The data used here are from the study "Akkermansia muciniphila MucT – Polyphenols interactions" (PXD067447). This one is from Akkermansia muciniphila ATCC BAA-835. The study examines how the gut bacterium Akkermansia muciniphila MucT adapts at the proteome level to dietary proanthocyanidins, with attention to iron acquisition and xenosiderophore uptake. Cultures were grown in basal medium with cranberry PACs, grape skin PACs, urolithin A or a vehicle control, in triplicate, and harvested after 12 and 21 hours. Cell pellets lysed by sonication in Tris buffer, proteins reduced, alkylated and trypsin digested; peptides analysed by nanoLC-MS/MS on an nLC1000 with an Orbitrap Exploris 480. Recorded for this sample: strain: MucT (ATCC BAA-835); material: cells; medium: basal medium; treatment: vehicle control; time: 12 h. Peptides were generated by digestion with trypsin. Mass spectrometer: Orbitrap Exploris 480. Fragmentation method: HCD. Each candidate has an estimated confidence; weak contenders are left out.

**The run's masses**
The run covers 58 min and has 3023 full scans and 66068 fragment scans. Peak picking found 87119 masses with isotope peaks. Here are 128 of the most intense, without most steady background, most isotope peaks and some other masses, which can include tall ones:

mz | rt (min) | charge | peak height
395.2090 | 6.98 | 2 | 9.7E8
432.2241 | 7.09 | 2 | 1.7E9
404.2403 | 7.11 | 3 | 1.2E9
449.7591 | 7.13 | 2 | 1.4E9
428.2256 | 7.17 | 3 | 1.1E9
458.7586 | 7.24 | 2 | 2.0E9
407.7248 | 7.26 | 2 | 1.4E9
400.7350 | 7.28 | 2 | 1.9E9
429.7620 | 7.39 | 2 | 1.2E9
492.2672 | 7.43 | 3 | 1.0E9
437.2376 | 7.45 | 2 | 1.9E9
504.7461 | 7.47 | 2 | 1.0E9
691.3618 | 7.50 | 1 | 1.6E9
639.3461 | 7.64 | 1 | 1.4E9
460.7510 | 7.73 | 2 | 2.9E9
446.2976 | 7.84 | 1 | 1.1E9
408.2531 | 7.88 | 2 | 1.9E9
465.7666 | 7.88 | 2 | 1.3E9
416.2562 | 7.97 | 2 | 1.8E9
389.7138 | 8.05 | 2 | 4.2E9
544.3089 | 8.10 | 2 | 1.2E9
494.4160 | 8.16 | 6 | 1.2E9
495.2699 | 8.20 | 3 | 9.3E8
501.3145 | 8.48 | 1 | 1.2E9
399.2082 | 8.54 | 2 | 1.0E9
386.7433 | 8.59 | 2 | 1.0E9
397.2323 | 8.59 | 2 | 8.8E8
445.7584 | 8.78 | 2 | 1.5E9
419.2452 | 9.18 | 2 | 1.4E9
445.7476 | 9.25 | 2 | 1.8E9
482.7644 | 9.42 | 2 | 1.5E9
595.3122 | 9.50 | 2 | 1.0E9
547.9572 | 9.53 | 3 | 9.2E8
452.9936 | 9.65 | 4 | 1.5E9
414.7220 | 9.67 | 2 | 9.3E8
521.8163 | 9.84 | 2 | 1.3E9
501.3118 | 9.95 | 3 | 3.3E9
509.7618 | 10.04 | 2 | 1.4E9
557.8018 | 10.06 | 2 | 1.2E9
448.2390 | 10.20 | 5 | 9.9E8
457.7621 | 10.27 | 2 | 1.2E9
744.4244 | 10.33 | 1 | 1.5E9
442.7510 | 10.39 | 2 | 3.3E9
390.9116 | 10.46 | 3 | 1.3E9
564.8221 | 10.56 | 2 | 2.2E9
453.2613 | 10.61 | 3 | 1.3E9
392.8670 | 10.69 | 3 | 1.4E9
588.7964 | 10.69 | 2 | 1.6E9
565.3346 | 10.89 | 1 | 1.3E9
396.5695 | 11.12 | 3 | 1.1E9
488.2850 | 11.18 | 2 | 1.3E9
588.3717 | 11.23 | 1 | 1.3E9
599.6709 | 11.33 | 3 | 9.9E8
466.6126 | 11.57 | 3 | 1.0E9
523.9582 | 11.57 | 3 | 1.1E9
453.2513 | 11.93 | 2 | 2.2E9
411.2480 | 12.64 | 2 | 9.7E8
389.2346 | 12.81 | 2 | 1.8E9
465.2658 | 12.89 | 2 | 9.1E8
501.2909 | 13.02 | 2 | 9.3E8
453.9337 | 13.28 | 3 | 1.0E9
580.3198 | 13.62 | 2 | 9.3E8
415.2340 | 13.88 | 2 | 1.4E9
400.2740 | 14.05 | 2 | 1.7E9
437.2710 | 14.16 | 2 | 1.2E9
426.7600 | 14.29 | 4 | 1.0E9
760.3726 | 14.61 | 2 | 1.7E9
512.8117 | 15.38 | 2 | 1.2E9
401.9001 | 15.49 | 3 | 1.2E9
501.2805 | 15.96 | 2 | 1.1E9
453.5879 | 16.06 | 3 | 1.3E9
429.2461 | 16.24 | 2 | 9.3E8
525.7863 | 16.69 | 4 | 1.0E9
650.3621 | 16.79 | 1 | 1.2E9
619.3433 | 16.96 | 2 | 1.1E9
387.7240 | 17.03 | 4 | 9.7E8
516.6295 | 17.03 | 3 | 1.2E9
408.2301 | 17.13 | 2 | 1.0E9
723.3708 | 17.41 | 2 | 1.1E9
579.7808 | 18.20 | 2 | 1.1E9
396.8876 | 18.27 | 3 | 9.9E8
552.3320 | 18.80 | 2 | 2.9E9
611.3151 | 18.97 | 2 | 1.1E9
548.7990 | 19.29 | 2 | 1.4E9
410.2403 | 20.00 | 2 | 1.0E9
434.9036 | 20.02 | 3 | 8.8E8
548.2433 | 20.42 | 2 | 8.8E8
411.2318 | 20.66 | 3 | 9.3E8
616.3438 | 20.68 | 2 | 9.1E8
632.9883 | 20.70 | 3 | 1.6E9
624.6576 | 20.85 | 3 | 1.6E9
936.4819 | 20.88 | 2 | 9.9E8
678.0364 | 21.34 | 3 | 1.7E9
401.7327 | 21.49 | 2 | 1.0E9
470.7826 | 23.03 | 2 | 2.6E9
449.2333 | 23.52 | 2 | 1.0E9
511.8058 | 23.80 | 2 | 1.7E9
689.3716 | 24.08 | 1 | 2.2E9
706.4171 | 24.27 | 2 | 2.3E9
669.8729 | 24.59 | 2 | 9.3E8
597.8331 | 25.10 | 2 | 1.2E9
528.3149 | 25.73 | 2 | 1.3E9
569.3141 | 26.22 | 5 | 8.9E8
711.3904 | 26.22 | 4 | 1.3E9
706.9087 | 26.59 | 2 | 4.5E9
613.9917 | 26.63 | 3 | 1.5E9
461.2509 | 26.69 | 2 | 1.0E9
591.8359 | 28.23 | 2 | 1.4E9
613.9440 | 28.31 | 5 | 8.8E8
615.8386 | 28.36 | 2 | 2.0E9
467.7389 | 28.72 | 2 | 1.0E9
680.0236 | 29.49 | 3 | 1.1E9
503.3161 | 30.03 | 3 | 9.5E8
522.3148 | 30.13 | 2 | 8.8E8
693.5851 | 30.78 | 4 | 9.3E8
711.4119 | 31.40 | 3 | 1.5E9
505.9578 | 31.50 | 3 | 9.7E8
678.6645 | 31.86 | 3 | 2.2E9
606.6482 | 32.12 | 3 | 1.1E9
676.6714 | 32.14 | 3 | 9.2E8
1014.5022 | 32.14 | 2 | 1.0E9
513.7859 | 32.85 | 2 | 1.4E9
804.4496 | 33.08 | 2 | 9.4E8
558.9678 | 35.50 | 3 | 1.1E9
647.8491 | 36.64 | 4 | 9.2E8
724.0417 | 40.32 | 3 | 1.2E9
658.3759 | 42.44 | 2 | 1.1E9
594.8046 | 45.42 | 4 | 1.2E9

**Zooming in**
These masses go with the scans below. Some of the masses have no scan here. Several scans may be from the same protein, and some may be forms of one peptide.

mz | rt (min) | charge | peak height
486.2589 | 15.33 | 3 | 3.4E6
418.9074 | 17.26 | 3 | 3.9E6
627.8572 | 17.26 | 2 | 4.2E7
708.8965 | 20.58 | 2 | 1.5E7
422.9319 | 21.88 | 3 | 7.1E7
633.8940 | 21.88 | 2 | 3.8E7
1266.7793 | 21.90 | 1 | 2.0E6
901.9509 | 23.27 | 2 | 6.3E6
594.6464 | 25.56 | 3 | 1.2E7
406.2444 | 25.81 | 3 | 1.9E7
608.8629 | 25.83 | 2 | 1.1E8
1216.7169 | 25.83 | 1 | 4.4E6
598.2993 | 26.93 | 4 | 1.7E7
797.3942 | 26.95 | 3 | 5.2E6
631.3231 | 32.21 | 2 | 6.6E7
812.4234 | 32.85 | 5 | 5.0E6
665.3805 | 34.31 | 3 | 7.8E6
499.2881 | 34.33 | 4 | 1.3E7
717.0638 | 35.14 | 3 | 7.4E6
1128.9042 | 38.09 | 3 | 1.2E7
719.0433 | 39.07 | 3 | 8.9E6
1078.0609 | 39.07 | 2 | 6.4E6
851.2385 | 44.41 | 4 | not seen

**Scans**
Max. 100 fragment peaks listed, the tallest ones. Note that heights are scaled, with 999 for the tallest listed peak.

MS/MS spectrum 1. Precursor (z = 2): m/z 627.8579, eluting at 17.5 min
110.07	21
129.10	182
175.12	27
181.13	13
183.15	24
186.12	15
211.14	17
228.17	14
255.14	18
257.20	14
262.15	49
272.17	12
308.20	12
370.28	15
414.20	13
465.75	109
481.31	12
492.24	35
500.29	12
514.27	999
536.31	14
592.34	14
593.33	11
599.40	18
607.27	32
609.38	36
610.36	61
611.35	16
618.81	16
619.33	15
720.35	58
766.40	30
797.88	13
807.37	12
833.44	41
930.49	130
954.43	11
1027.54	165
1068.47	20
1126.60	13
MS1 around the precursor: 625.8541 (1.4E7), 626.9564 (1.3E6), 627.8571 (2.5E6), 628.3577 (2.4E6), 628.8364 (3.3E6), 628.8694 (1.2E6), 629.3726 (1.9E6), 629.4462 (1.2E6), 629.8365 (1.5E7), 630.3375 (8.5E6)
Possible sequences:
1. KVPPIIDTESR (confidence 99%)
Protein: PDZ domain-containing protein (Amuc_2107, B2UPN8)
Matched peaks: 175.12 y1 | 262.15 y2 | 492.24 y4 | 607.27 y5 | 720.35 y6 | 833.44 y7 | 930.49 y8 | 465.75 y8++ | 1027.54 y9 | 514.27 y9++ | 1126.60 y10 | 228.17 b2 | 211.14 b2-NH3 | 308.20 b3-NH3 | 536.31 int. PPIID

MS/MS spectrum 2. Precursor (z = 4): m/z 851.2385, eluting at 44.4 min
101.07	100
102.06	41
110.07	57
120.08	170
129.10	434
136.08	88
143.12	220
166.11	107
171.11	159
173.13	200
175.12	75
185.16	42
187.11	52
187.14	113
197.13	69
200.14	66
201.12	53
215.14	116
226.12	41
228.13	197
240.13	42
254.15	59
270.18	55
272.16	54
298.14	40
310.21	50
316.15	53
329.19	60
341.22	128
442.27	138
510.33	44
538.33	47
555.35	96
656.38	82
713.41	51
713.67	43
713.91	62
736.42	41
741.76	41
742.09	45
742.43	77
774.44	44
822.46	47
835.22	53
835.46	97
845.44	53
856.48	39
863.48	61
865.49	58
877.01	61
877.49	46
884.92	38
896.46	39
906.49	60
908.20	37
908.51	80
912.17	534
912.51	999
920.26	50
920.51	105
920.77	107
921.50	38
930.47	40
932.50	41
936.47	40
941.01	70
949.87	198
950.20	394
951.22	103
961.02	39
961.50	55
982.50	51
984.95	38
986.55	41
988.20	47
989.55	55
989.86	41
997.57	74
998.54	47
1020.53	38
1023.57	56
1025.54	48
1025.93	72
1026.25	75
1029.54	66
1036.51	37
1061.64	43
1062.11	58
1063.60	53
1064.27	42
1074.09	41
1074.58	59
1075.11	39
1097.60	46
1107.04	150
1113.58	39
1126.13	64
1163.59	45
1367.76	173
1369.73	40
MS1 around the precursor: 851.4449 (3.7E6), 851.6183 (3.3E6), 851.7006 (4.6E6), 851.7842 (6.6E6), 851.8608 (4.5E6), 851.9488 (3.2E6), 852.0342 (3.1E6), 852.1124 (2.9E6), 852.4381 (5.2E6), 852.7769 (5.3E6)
Possible sequences:
1. ITLNIIPAESVEKIQGIQPLWKEVLREER (confidence 90%)
Protein: PDZ domain-containing protein (Amuc_2107, B2UPN8)
Matched peaks: 175.12 y1 | 877.01 y14++ | 941.01 y15++ | 997.57 y16++ | 1126.13 y18++ | 1367.76 y23++ | 912.17 y23+++ | 949.87 y24+++ | 215.14 b2 | 442.27 b4 | 555.35 b5 | 912.51 y7-H2O | 932.50 y15-NH3++ | 197.13 b2-H2O | 310.21 b3-H2O | 538.33 b5-NH3 | 187.14 a2 | 298.14 int. PAE | 316.15 int. ESV | 329.19 int. TLN | 341.22 int. LNI | 101.07 immonium Q | 102.06 immonium E | 950.20 y24+++ 13C

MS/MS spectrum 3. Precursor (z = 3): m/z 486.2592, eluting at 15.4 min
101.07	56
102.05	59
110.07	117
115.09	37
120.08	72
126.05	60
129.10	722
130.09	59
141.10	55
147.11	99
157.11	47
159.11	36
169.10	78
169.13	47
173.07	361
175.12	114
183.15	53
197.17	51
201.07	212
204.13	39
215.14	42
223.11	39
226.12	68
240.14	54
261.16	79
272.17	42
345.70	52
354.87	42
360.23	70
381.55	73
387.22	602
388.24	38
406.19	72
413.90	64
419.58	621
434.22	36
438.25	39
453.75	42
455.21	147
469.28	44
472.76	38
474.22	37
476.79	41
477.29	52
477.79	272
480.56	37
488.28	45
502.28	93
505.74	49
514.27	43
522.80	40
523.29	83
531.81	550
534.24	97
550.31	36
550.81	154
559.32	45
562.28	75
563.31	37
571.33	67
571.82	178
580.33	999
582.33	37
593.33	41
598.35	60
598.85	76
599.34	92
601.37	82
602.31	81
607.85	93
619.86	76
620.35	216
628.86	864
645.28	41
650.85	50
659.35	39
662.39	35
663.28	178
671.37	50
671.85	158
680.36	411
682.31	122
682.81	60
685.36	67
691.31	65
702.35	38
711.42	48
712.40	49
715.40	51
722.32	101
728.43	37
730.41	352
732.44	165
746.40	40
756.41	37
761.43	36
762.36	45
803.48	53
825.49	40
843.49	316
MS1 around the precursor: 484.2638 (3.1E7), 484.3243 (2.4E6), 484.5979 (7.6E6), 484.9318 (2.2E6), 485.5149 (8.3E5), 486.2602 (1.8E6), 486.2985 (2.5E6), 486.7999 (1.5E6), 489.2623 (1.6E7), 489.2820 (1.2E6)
Possible sequences:
1. ELKNIPVEQGC(pam)R (confidence 40%)
Protein: PDZ domain-containing protein (Amuc_2107, B2UPN8), if the peptide is right
Matched peaks: 175.12 y1 | 406.19 y3 | 534.24 y4 | 663.28 y5 | 762.36 y6 | 598.35 b5 | 157.11 y1-H2O | 645.28 y5-H2O | 580.33 b5-H2O | 453.75 b8-NH3++ | 102.05 a1 | 215.14 a2 | 101.07 immonium Q

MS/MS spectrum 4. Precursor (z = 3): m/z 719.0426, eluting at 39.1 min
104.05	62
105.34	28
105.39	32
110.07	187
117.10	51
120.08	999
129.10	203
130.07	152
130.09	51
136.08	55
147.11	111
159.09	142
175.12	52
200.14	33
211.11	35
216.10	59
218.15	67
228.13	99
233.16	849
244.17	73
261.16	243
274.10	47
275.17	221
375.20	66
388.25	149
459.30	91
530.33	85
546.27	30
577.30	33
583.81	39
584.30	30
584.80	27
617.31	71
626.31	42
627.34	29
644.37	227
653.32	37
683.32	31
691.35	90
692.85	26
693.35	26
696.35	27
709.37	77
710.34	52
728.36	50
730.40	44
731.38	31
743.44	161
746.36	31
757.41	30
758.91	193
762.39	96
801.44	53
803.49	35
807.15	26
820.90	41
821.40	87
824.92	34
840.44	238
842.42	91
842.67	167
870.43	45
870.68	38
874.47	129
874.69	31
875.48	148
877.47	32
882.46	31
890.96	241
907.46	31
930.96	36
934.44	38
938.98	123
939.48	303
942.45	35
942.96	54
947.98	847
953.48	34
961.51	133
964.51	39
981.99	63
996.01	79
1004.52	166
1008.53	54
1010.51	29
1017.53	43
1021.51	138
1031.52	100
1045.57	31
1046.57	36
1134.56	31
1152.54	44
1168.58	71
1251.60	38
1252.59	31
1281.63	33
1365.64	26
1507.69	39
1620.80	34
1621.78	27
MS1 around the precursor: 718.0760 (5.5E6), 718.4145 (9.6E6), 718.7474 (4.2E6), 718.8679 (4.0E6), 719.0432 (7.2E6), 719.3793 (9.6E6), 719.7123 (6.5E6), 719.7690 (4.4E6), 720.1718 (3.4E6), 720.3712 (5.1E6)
Possible sequences:
1. FLNTYVRNWSMVNAALGAK (confidence 99%)
Protein: PDZ domain-containing protein (Amuc_2107, B2UPN8)
Matched peaks: 147.11 y1 | 218.15 y2 | 275.17 y3 | 388.25 y4 | 459.30 y5 | 530.33 y6 | 644.37 y7 | 743.44 y8 | 961.51 y10 | 709.37 y13++ | 758.91 y14++ | 840.44 y15++ | 890.96 y16++ | 947.98 y17++ | 1004.52 y18++ | 261.16 b2 | 375.20 b3 | 1008.53 b8 | 1281.63 b10 | 129.10 y1-H2O | 130.09 y1-NH3 | 200.14 y2-H2O | 882.46 y16-NH3++ | 938.98 y17-H2O++ | 939.48 y17-NH3++ | 877.47 b7-NH3 | 996.01 b18-H2O++ | 233.16 a2 | 216.10 int. NT | 104.05 immonium M | 120.08 immonium F | 136.08 immonium Y | 159.09 immonium W
Looks chimeric with: VQAAMAEGDERARKIYETIGVHFGYAIAHYAR (5+), giving 175.12 y1 | 228.13 b2 | 617.31 y5 | 730.40 y6 | 801.44 y7 | 964.51 y8 | 1168.58 y10

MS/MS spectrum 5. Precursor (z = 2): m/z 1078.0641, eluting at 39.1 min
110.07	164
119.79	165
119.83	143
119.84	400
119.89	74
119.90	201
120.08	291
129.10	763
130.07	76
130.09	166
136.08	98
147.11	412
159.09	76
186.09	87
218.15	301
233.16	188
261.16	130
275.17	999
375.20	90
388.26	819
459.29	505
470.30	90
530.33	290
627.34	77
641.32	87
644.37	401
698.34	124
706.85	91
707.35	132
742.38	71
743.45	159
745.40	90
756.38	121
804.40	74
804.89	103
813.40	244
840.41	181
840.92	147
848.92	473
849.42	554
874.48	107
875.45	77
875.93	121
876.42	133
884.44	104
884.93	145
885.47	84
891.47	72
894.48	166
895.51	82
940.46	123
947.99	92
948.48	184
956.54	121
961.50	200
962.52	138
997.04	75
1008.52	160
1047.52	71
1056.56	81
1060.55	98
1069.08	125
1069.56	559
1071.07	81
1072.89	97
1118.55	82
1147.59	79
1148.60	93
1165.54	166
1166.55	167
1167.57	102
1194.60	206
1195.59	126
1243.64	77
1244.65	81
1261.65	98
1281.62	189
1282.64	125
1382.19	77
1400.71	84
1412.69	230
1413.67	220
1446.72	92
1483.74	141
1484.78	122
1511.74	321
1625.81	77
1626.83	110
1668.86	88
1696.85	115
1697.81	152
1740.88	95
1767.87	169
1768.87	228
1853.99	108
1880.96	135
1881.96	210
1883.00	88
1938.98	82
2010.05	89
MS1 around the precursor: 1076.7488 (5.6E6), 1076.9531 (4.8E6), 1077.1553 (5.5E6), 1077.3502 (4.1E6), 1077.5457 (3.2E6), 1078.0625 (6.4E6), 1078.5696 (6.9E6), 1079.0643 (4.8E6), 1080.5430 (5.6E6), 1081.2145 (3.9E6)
Same neutral mass as scan 4, at another charge and at about the same time. Recurring here: scan 4's y3, y4, y5, y6, y7, y8, y10 and y17++.
Possible sequences:
1. FLNTYVRNWSMVNAALGAK (confidence 99%)
Protein: PDZ domain-containing protein (Amuc_2107, B2UPN8)
Matched peaks: 147.11 y1 | 218.15 y2 | 275.17 y3 | 388.26 y4 | 459.29 y5 | 530.33 y6 | 644.37 y7 | 743.45 y8 | 874.48 y9 | 961.50 y10 | 1147.59 y11 | 1261.65 y12 | 947.99 y17++ | 261.16 b2 | 375.20 b3 | 894.48 b7 | 1008.52 b8 | 1194.60 b9 | 1281.62 b10 | 641.32 b10++ | 1412.69 b11 | 706.85 b11++ | 1511.74 b12 | 756.38 b12++ | 1625.81 b13 | 813.40 b13++ | 1696.85 b14 | 848.92 b14++ | 1767.87 b15 | 884.44 b15++ | 1880.96 b16 | 129.10 y1-H2O | 130.09 y1-NH3 | 627.34 y7-NH3 | 1243.64 y12-H2O | 1400.71 y13-NH3 | 698.34 b11-NH3++ | 804.40 b13-H2O++ | 804.89 b13-NH3++ | 840.41 b14-NH3++ | 875.93 b15-NH3++ | 233.16 a2 | 1069.56 p-NH3++ | 186.09 int. NA | 120.08 immonium F | 136.08 immonium Y | 159.09 immonium W | 707.35 b11++ 13C | 849.42 b14++ 13C | 1148.60 y11 13C | 1244.65 y12-H2O 13C | 1626.83 b13 13C | 1768.87 b15 13C | 1881.96 b16 13C

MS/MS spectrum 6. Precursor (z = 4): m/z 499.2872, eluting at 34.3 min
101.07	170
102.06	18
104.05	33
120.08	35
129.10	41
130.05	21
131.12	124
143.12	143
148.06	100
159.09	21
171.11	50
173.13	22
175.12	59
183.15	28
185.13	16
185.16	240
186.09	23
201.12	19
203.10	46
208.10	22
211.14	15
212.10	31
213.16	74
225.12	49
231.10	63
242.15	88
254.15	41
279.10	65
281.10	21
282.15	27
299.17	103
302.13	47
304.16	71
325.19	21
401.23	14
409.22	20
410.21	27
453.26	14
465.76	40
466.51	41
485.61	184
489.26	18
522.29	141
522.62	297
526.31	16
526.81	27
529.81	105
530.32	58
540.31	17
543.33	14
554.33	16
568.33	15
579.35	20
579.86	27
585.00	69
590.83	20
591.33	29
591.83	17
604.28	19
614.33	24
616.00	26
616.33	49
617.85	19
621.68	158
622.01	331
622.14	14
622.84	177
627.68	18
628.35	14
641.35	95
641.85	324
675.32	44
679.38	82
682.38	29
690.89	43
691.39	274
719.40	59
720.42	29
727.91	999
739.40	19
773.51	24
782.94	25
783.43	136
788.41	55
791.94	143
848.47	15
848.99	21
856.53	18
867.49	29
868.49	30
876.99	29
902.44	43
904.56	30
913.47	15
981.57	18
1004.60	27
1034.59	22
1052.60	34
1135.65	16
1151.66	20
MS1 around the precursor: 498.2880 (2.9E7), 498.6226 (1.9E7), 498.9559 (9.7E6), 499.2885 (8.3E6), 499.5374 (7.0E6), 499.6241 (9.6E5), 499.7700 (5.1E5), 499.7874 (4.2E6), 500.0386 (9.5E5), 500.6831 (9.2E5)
Possible sequences:
1. IQGIQPLWKEVLREER (confidence 99%)
Protein: PDZ domain-containing protein (Amuc_2107, B2UPN8)
Matched peaks: 175.12 y1 | 304.16 y2 | 401.23 y6++ | 465.76 y7++ | 529.81 y8++ | 622.84 y9++ | 679.38 y10++ | 453.26 y10+++ | 727.91 y11++ | 485.61 y11+++ | 791.94 y12++ | 876.99 y14++ | 585.00 y14+++ | 627.68 y15+++ | 242.15 b2 | 299.17 b3 | 540.31 b5 | 913.47 y7-NH3 | 614.33 y9-NH3++ | 719.40 y11-NH3++ | 782.94 y12-H2O++ | 783.43 y12-NH3++ | 868.49 y14-NH3++ | 225.12 b2-NH3 | 282.15 b3-NH3 | 101.07 immonium Q | 102.06 immonium E | 159.09 immonium W

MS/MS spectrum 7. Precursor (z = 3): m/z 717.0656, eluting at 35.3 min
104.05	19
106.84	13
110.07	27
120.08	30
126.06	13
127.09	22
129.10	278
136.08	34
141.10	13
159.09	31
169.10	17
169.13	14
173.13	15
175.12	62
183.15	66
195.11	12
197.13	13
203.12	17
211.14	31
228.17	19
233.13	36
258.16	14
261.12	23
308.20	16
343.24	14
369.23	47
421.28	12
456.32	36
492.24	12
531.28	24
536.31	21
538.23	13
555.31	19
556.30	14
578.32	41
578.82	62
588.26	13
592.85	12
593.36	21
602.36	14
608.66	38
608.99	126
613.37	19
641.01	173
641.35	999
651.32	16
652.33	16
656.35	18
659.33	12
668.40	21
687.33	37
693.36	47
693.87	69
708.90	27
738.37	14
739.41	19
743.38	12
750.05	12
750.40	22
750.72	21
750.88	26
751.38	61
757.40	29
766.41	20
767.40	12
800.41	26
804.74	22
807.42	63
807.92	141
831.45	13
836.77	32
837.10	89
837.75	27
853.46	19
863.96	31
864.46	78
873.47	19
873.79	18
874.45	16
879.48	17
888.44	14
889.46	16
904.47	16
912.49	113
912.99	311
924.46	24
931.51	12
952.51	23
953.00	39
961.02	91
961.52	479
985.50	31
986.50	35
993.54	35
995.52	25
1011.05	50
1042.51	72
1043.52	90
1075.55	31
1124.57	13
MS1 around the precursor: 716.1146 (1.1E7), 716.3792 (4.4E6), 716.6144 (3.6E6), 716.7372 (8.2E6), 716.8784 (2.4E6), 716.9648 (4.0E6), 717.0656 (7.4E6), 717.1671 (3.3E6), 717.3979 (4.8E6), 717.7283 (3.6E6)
Compared with scan 1, the neutral mass is about 894.47 Da heavier. Recurring here: scan 1's b2 and y1. Shifted by that mass, divided by the ion's charge: scan 1's y8++ to 912.99 (y15++ here), y9++ to 961.52 (y16++ here).
Possible sequences:
1. KVPPIIDTESRFLN(deam)TYVR (confidence 85%)
Protein: PDZ domain-containing protein (Amuc_2107, B2UPN8)
Matched peaks: 175.12 y1 | 766.41 y6 | 578.82 y9++ | 693.87 y11++ | 751.38 y12++ | 807.92 y13++ | 864.46 y14++ | 912.99 y15++ | 608.99 y15+++ | 961.52 y16++ | 641.35 y16+++ | 1011.05 y17++ | 228.17 b2 | 904.47 y15-NH3++ | 952.51 y16-H2O++ | 953.00 y16-NH3++ | 211.14 b2-NH3 | 308.20 b3-NH3 | 120.08 immonium F | 136.08 immonium Y

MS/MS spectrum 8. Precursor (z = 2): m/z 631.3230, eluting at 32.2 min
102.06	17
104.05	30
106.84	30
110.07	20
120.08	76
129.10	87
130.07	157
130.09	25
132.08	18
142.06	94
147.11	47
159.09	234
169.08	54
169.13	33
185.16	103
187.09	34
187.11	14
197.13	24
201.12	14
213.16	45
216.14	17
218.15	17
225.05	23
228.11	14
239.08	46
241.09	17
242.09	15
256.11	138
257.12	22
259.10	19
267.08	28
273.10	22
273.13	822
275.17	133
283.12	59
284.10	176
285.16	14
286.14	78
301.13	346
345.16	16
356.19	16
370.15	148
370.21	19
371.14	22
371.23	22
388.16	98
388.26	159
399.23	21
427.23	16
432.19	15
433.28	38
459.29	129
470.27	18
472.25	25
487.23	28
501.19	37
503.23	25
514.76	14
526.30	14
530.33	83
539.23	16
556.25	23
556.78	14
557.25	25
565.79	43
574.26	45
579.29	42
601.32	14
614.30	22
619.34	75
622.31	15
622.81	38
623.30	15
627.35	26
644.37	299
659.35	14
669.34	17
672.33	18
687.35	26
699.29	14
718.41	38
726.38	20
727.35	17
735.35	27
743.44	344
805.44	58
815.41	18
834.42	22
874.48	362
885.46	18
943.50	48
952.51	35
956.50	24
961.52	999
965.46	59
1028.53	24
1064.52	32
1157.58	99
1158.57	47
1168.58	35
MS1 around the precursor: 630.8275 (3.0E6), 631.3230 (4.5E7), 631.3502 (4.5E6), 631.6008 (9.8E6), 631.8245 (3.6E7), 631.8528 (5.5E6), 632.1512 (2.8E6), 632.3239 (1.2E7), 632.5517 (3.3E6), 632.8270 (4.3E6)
Relative to scan 4, this peptide measures about 893.47 Da lighter. Recurring here: that scan's y2, y3, y4, y5, y6, y7, y8 and y10. Moved by the same mass: scan 4's b10 to 388.16 (b3 here).
Possible sequences:
1. NWSMVNAALGAK (confidence 99%)
Protein: PDZ domain-containing protein (Amuc_2107, B2UPN8)
Matched peaks: 147.11 y1 | 218.15 y2 | 275.17 y3 | 388.26 y4 | 459.29 y5 | 530.33 y6 | 644.37 y7 | 743.44 y8 | 874.48 y9 | 961.52 y10 | 301.13 b2 | 388.16 b3 | 129.10 y1-H2O | 130.09 y1-NH3 | 201.12 y2-NH3 | 371.23 y4-NH3 | 627.35 y7-NH3 | 943.50 y10-H2O | 472.25 y10-H2O++ | 565.79 y11-NH3++ | 283.12 b2-H2O | 284.10 b2-NH3 | 370.15 b3-H2O | 371.14 b3-NH3 | 501.19 b4-H2O | 273.13 a2 | 622.31 p-H2O++ | 622.81 p-NH3++ | 257.12 int. NAA | 285.16 int. VNA | 345.16 int. MVN | 356.19 int. VNAA | 370.21 int. NAAL | 432.19 int. SMVN | 104.05 immonium M | 159.09 immonium W
Looks chimeric with: VLGDLIAASKVSTVSEFSVADGKTK (4+), giving 213.16 b2 | 433.28 y4 | 619.34 y6 | 718.41 y7 | 805.44 y8 | 952.51 y9 | 1168.58 y11

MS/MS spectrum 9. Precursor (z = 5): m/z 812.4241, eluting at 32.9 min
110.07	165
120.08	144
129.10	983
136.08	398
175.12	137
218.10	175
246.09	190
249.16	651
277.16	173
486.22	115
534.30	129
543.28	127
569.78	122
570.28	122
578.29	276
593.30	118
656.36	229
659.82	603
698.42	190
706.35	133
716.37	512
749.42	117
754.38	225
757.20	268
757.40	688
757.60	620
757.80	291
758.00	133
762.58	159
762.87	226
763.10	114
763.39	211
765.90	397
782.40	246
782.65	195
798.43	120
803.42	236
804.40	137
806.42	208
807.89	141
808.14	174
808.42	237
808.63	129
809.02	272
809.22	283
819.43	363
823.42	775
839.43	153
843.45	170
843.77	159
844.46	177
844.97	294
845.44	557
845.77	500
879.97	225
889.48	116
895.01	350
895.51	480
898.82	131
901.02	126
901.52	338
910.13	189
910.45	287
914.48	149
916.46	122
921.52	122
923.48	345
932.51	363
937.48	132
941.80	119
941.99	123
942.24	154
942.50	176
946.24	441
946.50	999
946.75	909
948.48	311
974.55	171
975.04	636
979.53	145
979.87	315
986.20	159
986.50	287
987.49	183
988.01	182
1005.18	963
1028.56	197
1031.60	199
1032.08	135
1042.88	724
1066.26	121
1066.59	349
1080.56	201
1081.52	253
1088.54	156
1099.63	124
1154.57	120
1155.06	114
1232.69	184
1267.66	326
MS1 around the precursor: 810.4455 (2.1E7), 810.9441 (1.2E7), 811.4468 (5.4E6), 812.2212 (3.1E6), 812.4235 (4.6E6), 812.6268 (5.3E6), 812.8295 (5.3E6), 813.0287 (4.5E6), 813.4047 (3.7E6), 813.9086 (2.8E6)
Possible sequences:
1. YIKEGDLILGIDGHPFKTSQSLDVLYGPYQHQNRR (confidence 99%)
Protein: PDZ domain-containing protein (Amuc_2107, B2UPN8)
Matched peaks: 175.12 y1 | 578.29 y9++ | 659.82 y10++ | 716.37 y11++ | 765.90 y12++ | 823.42 y13++ | 879.97 y14++ | 923.48 y15++ | 987.49 y16++ | 1267.66 y21++ | 845.44 y21+++ | 910.13 y23+++ | 948.48 y24+++ | 1005.18 y26+++ | 1042.88 y27+++ | 1080.56 y28+++ | 757.20 y33^5 | 277.16 b2 | 534.30 b4 | 706.35 b6 | 819.43 b7 | 932.51 b8 | 843.45 b23+++ | 569.78 y9-NH3++ | 757.40 y12-NH3++ | 914.48 y15-H2O++ | 1028.56 b9-NH3 | 754.38 b14-NH3++ | 249.16 a2 | 809.02 p-NH3^5 | 110.07 immonium H | 120.08 immonium F | 136.08 immonium Y | 570.28 y9-NH3++ 13C | 809.22 p-NH3^5 13C

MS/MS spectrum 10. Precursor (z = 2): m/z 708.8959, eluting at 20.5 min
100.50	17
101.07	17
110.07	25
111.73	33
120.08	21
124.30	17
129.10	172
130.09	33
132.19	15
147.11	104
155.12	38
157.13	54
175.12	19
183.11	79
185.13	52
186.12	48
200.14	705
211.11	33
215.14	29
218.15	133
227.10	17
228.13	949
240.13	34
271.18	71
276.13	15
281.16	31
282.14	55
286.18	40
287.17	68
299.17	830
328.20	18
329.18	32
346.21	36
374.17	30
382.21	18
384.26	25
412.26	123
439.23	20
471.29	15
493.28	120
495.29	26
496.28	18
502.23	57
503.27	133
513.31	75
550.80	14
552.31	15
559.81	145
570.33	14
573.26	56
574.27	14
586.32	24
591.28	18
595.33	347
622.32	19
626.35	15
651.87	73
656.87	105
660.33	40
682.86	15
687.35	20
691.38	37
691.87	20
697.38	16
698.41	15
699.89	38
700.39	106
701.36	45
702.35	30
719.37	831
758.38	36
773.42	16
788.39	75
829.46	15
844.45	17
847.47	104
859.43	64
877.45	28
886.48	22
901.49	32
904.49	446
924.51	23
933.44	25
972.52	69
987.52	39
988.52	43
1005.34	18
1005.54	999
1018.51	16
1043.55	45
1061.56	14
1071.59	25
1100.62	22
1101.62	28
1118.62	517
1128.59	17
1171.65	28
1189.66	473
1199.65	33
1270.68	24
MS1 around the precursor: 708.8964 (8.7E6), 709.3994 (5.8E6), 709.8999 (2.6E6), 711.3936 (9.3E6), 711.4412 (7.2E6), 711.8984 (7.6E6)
Possible sequences:
1. NLAITGKPEFQAK (confidence 99%)
Protein: PDZ domain-containing protein (Amuc_2107, B2UPN8)
Matched peaks: 147.11 y1 | 218.15 y2 | 346.21 y3 | 493.28 y4 | 622.32 y5 | 719.37 y6 | 847.47 y7 | 904.49 y8 | 1005.54 y9 | 503.27 y9++ | 1118.62 y10 | 559.81 y10++ | 1189.66 y11 | 595.33 y11++ | 651.87 y12++ | 228.13 b2 | 299.17 b3 | 412.26 b4 | 513.31 b5 | 570.33 b6 | 924.51 b9 | 1071.59 b10 | 1199.65 b11 | 1270.68 b12 | 129.10 y1-H2O | 130.09 y1-NH3 | 328.20 y3-H2O | 329.18 y3-NH3 | 701.36 y6-H2O | 702.35 y6-NH3 | 829.46 y7-H2O | 886.48 y8-H2O | 987.52 y9-H2O | 988.52 y9-NH3 | 1100.62 y10-H2O | 1171.65 y11-H2O | 586.32 y11-H2O++ | 211.11 b2-NH3 | 281.16 b3-H2O | 282.14 b3-NH3 | 495.29 b5-H2O | 496.28 b5-NH3 | 552.31 b6-H2O | 200.14 a2 | 271.18 a3 | 384.26 a4 | 699.89 p-H2O++ | 700.39 p-NH3++ | 157.13 int. LA-CO | 185.13 int. LA | 186.12 int. GK | 215.14 int. IT | 227.10 int. PE | 276.13 int. FQ | 286.18 int. AIT | 287.17 int. TGK | 374.17 int. PEF | 502.23 int. PEFQ | 573.26 int. PEFQA | 101.07 immonium Q | 120.08 immonium F | 1101.62 y10-H2O 13C

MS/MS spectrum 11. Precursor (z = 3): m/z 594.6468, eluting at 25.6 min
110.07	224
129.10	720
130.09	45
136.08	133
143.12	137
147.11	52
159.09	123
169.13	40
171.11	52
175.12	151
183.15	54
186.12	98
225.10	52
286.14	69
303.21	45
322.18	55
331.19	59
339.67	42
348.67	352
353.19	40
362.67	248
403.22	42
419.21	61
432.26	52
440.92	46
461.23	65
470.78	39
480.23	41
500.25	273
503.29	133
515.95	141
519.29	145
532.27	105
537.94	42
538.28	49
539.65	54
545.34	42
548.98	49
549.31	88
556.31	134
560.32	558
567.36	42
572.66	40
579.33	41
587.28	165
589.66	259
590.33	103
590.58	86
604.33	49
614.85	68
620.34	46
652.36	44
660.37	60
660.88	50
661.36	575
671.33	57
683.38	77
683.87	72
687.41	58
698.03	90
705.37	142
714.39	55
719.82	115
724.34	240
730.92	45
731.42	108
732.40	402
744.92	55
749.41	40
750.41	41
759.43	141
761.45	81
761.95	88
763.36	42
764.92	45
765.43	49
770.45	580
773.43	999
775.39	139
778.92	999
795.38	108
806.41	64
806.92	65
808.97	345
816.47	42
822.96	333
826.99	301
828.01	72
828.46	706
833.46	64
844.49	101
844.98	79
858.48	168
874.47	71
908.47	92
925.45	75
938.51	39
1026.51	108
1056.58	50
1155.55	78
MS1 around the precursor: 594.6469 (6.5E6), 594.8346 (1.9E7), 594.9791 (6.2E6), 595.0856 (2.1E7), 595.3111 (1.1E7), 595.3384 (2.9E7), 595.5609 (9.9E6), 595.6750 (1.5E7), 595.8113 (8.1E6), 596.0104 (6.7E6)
Possible sequences:
1. GLDMHAGLLVDKAEGAGK (confidence 90%)
Protein: PDZ domain-containing protein (Amuc_2107, B2UPN8)
Matched peaks: 147.11 y1 | 461.23 y5 | 532.27 y6 | 660.37 y7 | 775.39 y8 | 874.47 y9 | 579.33 y12++ | 614.85 y13++ | 683.38 y14++ | 806.41 y16++ | 537.94 y16+++ | 171.11 b2 | 286.14 b3 | 795.38 b8 | 908.47 b9 | 129.10 y1-H2O | 130.09 y1-NH3 | 186.12 y2-H2O | 322.18 y7-NH3++ | 143.12 a2 | 110.07 immonium H | 538.28 y16+++ 13C
Looks chimeric with: VREDSHITIRIPAGVATGSQLR (4+), giving 175.12 y1 | 500.25 b4 | 503.29 y4 | 560.32 y5 | 587.28 b5 | 661.36 y6 | 724.34 b6 | 732.40 y7 | 1056.58 y11

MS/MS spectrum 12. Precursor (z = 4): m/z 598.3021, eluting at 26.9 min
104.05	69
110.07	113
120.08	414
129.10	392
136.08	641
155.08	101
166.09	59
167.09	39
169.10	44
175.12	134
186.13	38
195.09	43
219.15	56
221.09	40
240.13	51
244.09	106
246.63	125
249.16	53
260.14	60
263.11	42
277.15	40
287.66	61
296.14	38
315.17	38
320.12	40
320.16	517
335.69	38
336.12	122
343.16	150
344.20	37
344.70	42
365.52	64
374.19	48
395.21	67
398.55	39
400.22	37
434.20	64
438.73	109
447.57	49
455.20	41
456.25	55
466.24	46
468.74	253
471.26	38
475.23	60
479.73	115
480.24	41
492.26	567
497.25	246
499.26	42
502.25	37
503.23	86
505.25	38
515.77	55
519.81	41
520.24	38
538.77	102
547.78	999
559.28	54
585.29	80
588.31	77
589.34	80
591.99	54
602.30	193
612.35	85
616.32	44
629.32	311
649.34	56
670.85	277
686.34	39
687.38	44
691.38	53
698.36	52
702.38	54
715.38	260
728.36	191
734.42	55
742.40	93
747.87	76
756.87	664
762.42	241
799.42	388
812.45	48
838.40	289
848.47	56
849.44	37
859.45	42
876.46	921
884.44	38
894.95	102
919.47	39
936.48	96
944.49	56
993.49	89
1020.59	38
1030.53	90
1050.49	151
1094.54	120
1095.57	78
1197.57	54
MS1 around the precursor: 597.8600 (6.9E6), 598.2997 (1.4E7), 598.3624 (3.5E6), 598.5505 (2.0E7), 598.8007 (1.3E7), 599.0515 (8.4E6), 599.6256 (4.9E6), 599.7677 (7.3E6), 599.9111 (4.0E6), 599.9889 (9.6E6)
Possible sequences:
1. MKNEVLYGDFVTGHGIHPGYR (confidence 99%)
Protein: PDZ domain-containing protein (Amuc_2107, B2UPN8)
Matched peaks: 175.12 y1 | 395.21 y3 | 492.26 y4 | 246.63 y4++ | 629.32 y5 | 315.17 y5++ | 742.40 y6 | 799.42 y7 | 400.22 y7++ | 936.48 y8 | 468.74 y8++ | 993.49 y9 | 497.25 y9++ | 1094.54 y10 | 547.78 y10++ | 365.52 y10+++ | 398.55 y11+++ | 670.85 y12++ | 447.57 y12+++ | 728.36 y13++ | 756.87 y14++ | 838.40 y15++ | 559.28 y15+++ | 894.95 y16++ | 944.49 y17++ | 260.14 b2 | 374.19 b3 | 503.23 b4 | 602.30 b5 | 715.38 b6 | 1050.49 b9 | 1197.57 b10 | 475.23 y4-NH3 | 919.47 y8-NH3 | 538.77 y10-H2O++ | 588.31 y11-H2O++ | 747.87 y14-H2O++ | 698.36 b6-NH3 | 687.38 a6 | 155.08 int. PG | 167.09 int. GH-CO | 195.09 int. GH | 221.09 int. YG | 244.09 int. NE | 249.16 int. LY-CO | 263.11 int. DF | 277.15 int. LY | 296.14 int. TGH | 320.12 int. GDF | 336.12 int. YGD | 343.16 int. NEV | 456.25 int. NEVL | 471.26 int. KNEV | 104.05 immonium M | 110.07 immonium H | 120.08 immonium F | 136.08 immonium Y
Looks chimeric with: YTERVINPGF (2+), giving 166.09 y1 | 320.16 y3 | 434.20 y4 | 649.34 b5 | 876.46 b7 | 1030.53 b9

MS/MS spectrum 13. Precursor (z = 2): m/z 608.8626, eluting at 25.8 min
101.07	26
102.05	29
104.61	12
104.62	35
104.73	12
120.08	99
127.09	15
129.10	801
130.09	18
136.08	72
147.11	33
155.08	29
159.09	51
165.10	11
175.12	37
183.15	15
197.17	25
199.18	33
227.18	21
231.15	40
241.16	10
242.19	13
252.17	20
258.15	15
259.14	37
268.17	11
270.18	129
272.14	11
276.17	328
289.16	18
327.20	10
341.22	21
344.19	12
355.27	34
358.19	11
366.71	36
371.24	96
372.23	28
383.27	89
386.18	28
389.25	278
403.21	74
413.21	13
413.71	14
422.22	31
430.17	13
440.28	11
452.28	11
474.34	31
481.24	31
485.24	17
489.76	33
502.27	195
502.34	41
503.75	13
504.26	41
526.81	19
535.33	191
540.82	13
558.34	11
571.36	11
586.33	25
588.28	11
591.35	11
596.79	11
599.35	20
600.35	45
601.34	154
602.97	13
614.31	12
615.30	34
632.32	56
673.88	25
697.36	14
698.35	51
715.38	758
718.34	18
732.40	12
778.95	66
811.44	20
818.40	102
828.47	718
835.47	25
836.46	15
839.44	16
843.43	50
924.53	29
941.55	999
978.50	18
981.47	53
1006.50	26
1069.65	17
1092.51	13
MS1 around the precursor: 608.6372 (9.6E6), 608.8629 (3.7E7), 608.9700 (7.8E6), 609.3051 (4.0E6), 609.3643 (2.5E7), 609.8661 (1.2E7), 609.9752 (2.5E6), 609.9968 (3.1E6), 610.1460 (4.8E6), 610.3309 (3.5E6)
Possible sequences:
1. FKLINVVNNR (confidence 99%)
Protein: PDZ domain-containing protein (Amuc_2107, B2UPN8)
Matched peaks: 175.12 y1 | 289.16 y2 | 403.21 y3 | 502.27 y4 | 601.34 y5 | 715.38 y6 | 358.19 y6++ | 828.47 y7 | 941.55 y8 | 1069.65 y9 | 535.33 y9++ | 276.17 b2 | 389.25 b3 | 502.34 b4 | 272.14 y2-NH3 | 386.18 y3-NH3 | 485.24 y4-NH3 | 698.35 y6-NH3 | 811.44 y7-NH3 | 924.53 y8-NH3 | 526.81 y9-NH3++ | 259.14 b2-NH3 | 371.24 b3-H2O | 372.23 b3-NH3 | 599.35 b5-NH3 | 474.34 a4 | 600.35 p-NH3++ | 199.18 int. LI-CO | 227.18 int. LI | 242.19 int. KL | 327.20 int. INV | 341.22 int. LIN | 355.27 int. KLI | 440.28 int. LINV | 120.08 immonium F
Looks chimeric with: KRETAEQYWQDLEK (3+), giving 147.11 y1 | 504.26 y4 | 586.33 b5 | 632.32 y5 | 818.40 y6 | 843.43 b7 | 981.47 y7 | 1006.50 b8

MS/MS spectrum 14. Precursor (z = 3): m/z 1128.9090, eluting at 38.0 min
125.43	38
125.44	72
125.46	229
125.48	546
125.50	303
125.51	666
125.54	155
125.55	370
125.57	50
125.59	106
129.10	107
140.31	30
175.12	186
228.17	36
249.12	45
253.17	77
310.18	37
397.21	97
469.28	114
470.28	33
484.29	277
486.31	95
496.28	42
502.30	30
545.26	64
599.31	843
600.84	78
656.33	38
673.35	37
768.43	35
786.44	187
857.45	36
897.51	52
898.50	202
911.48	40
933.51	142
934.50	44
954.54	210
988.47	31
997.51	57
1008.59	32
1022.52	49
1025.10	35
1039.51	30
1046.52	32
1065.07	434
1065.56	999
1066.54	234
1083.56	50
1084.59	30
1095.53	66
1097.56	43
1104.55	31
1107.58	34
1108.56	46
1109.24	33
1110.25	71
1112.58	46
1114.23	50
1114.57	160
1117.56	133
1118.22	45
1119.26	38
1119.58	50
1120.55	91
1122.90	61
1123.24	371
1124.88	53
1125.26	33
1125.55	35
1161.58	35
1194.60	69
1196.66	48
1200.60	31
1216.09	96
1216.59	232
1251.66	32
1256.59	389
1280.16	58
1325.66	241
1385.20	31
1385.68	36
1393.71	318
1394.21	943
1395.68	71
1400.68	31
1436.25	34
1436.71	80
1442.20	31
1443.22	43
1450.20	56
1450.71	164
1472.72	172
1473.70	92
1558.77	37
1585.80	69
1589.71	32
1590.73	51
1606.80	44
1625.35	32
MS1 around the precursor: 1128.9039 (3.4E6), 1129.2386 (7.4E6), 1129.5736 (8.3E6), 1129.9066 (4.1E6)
Possible sequences:
1. LRVDDGGNGIGSDGFEWSGLRLEGPGGTVPLTR (confidence 90%)
Protein: PDZ domain-containing protein (Amuc_2107, B2UPN8)
Matched peaks: 175.12 y1 | 486.31 y4 | 897.51 y9 | 954.54 y10 | 1083.56 y11 | 1196.66 y12 | 898.50 y17++ | 1065.07 y20++ | 1194.60 y23++ | 1393.71 y28++ | 484.29 b4 | 599.31 b5 | 656.33 b6 | 997.51 b10 | 1256.59 b13 | 1589.71 b16 | 1216.09 b23++ | 1400.68 b28++ | 1450.20 b29++ | 469.28 y4-NH3 | 1065.56 y11-H2O | 1066.54 y11-NH3 | 1385.20 y28-NH3++ | 1442.20 y29-H2O++ | 253.17 b2-NH3 | 1122.90 p-H2O+++ | 1123.24 p-NH3+++ | 397.21 int. LEGP | 1216.59 b23++ 13C | 1394.21 y28++ 13C | 1450.71 b29++ 13C | 1590.73 b16 13C

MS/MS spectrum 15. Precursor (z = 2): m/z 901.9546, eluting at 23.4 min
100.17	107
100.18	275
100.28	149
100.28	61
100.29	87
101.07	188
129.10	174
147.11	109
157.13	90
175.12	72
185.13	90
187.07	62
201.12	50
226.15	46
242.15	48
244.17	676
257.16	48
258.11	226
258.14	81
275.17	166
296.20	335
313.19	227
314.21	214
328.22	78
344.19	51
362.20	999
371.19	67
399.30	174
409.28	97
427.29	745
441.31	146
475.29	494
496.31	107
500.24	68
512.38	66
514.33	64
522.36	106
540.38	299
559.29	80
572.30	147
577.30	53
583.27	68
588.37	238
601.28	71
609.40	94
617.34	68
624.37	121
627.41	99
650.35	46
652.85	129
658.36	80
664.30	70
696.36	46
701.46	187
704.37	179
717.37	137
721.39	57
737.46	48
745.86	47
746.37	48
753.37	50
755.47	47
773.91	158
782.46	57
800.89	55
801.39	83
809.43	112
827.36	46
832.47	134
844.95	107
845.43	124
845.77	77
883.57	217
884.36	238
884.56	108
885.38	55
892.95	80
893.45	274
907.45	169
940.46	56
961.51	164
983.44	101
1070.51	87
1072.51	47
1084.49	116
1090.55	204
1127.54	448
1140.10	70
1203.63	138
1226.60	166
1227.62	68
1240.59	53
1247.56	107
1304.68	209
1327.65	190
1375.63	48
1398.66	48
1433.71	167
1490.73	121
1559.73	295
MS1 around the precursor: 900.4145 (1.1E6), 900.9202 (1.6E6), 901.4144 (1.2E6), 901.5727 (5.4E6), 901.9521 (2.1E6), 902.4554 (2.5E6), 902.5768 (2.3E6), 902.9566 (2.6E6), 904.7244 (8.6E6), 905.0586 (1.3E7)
Possible sequences:
1. ALQYTVGYGEAKYDPK (confidence 99%)
Protein: PDZ domain-containing protein (Amuc_2107, B2UPN8)
Matched peaks: 147.11 y1 | 244.17 y2 | 650.35 y5 | 721.39 y6 | 907.45 y8 | 1070.51 y9 | 1127.54 y10 | 1226.60 y11 | 1327.65 y12 | 1490.73 y13 | 745.86 y13++ | 185.13 b2 | 313.19 b3 | 577.30 b5 | 1559.73 b14 | 129.10 y1-H2O | 226.15 y2-H2O | 704.37 y6-NH3 | 800.89 y14-H2O++ | 801.39 y14-NH3++ | 559.29 b5-H2O | 658.36 b6-H2O | 157.13 a2 | 892.95 p-H2O++ | 258.11 int. GEA | 258.14 int. TVG | 101.07 immonium Q | 746.37 y13++ 13C

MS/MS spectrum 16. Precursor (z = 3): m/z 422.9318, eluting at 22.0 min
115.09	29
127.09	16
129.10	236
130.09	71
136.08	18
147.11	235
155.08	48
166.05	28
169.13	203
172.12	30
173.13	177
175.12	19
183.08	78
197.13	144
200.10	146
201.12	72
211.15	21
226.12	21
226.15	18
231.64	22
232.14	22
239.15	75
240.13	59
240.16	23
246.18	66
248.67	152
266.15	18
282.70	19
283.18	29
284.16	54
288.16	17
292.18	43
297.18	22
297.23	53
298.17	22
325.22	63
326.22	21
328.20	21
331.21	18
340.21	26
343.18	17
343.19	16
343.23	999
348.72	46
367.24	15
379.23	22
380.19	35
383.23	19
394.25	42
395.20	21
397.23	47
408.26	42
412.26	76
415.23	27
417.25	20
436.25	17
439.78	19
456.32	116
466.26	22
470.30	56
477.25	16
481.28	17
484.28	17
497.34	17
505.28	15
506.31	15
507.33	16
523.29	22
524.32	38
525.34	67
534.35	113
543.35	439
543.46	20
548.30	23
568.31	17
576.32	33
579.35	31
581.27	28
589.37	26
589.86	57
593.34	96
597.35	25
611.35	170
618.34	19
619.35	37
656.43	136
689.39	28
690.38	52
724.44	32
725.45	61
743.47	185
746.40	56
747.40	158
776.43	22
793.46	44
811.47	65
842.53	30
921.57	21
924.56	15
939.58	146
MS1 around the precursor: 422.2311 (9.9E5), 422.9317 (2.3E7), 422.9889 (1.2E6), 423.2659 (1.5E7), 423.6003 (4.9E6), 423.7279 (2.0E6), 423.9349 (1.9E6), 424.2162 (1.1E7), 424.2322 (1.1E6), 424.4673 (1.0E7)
Possible sequences:
1. AQKPVSLSIPVK (confidence 99%)
Protein: PDZ domain-containing protein (Amuc_2107, B2UPN8)
Matched peaks: 147.11 y1 | 246.18 y2 | 343.23 y3 | 172.12 y3++ | 456.32 y4 | 543.35 y5 | 656.43 y6 | 743.47 y7 | 842.53 y8 | 939.58 y9 | 470.30 y9++ | 534.35 y10++ | 200.10 b2 | 328.20 b3 | 524.32 b5 | 611.35 b6 | 724.44 b7 | 811.47 b8 | 924.56 b9 | 129.10 y1-H2O | 130.09 y1-NH3 | 325.22 y3-H2O | 525.34 y5-H2O | 725.45 y7-H2O | 921.57 y9-H2O | 589.37 y11-H2O++ | 589.86 y11-NH3++ | 183.08 b2-NH3 | 506.31 b5-H2O | 593.34 b6-H2O | 297.18 b6-H2O++ | 793.46 b8-H2O | 397.23 b8-H2O++ | 169.13 int. PV-CO | 173.13 int. SL-CO | 197.13 int. PV | 201.12 int. SL | 211.15 int. IP | 226.15 int. KP | 266.15 int. PVS-H2O | 284.16 int. PVS | 288.16 int. SLS | 298.17 int. SIP | 412.26 int. KPVS | 484.28 int. PVSLS

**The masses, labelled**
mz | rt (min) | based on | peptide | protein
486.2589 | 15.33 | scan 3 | ELKNIPVEQGC(pam)R (only a guess) | PDZ domain-containing protein (B2UPN8), if the peptide is right
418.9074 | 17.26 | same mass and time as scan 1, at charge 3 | KVPPIIDTESR | PDZ domain-containing protein (B2UPN8)
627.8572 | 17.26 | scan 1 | KVPPIIDTESR | PDZ domain-containing protein (B2UPN8)
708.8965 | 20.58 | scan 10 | NLAITGKPEFQAK | PDZ domain-containing protein (B2UPN8)
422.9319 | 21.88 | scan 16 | AQKPVSLSIPVK | PDZ domain-containing protein (B2UPN8)
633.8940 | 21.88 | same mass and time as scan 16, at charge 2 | AQKPVSLSIPVK | PDZ domain-containing protein (B2UPN8)
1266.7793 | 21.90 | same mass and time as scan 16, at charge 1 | AQKPVSLSIPVK | PDZ domain-containing protein (B2UPN8)
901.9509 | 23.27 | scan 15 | ALQYTVGYGEAKYDPK | PDZ domain-containing protein (B2UPN8)
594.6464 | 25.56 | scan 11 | GLDMHAGLLVDKAEGAGK | PDZ domain-containing protein (B2UPN8)
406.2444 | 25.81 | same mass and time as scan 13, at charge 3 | FKLINVVNNR | PDZ domain-containing protein (B2UPN8)
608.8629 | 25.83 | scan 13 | FKLINVVNNR | PDZ domain-containing protein (B2UPN8)
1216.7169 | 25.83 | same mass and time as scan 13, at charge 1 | FKLINVVNNR | PDZ domain-containing protein (B2UPN8)
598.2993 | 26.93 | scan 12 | MKNEVLYGDFVTGHGIHPGYR | PDZ domain-containing protein (B2UPN8)
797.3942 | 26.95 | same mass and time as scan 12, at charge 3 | MKNEVLYGDFVTGHGIHPGYR | PDZ domain-containing protein (B2UPN8)
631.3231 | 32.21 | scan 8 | NWSMVNAALGAK | PDZ domain-containing protein (B2UPN8)
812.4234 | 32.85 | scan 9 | YIKEGDLILGIDGHPFKTSQSLDVLYGPYQHQNRR | PDZ domain-containing protein (B2UPN8)
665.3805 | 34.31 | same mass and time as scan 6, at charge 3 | IQGIQPLWKEVLREER | PDZ domain-containing protein (B2UPN8)
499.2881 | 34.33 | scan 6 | IQGIQPLWKEVLREER | PDZ domain-containing protein (B2UPN8)
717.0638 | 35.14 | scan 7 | KVPPIIDTESRFLN(deam)TYVR | PDZ domain-containing protein (B2UPN8)
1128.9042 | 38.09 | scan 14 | LRVDDGGNGIGSDGFEWSGLRLEGPGGTVPLTR | PDZ domain-containing protein (B2UPN8)
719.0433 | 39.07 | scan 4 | FLNTYVRNWSMVNAALGAK | PDZ domain-containing protein (B2UPN8)
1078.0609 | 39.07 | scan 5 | FLNTYVRNWSMVNAALGAK | PDZ domain-containing protein (B2UPN8)
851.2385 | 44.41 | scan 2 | ITLNIIPAESVEKIQGIQPLWKEVLREER | PDZ domain-containing protein (B2UPN8)

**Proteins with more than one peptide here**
- Scans 1, 2, 4, 5, 6, 7, 8, 9, 10, 11, 12, 13, 14, 15 and 16: 14 peptides of PDZ domain-containing protein (Amuc_2107, B2UPN8). These scans cover residues 420-513, 520-568, 750-770, 955-967, 971-1000 and 1023-1032 of its 1458 residues. Scan 3 may belong here too.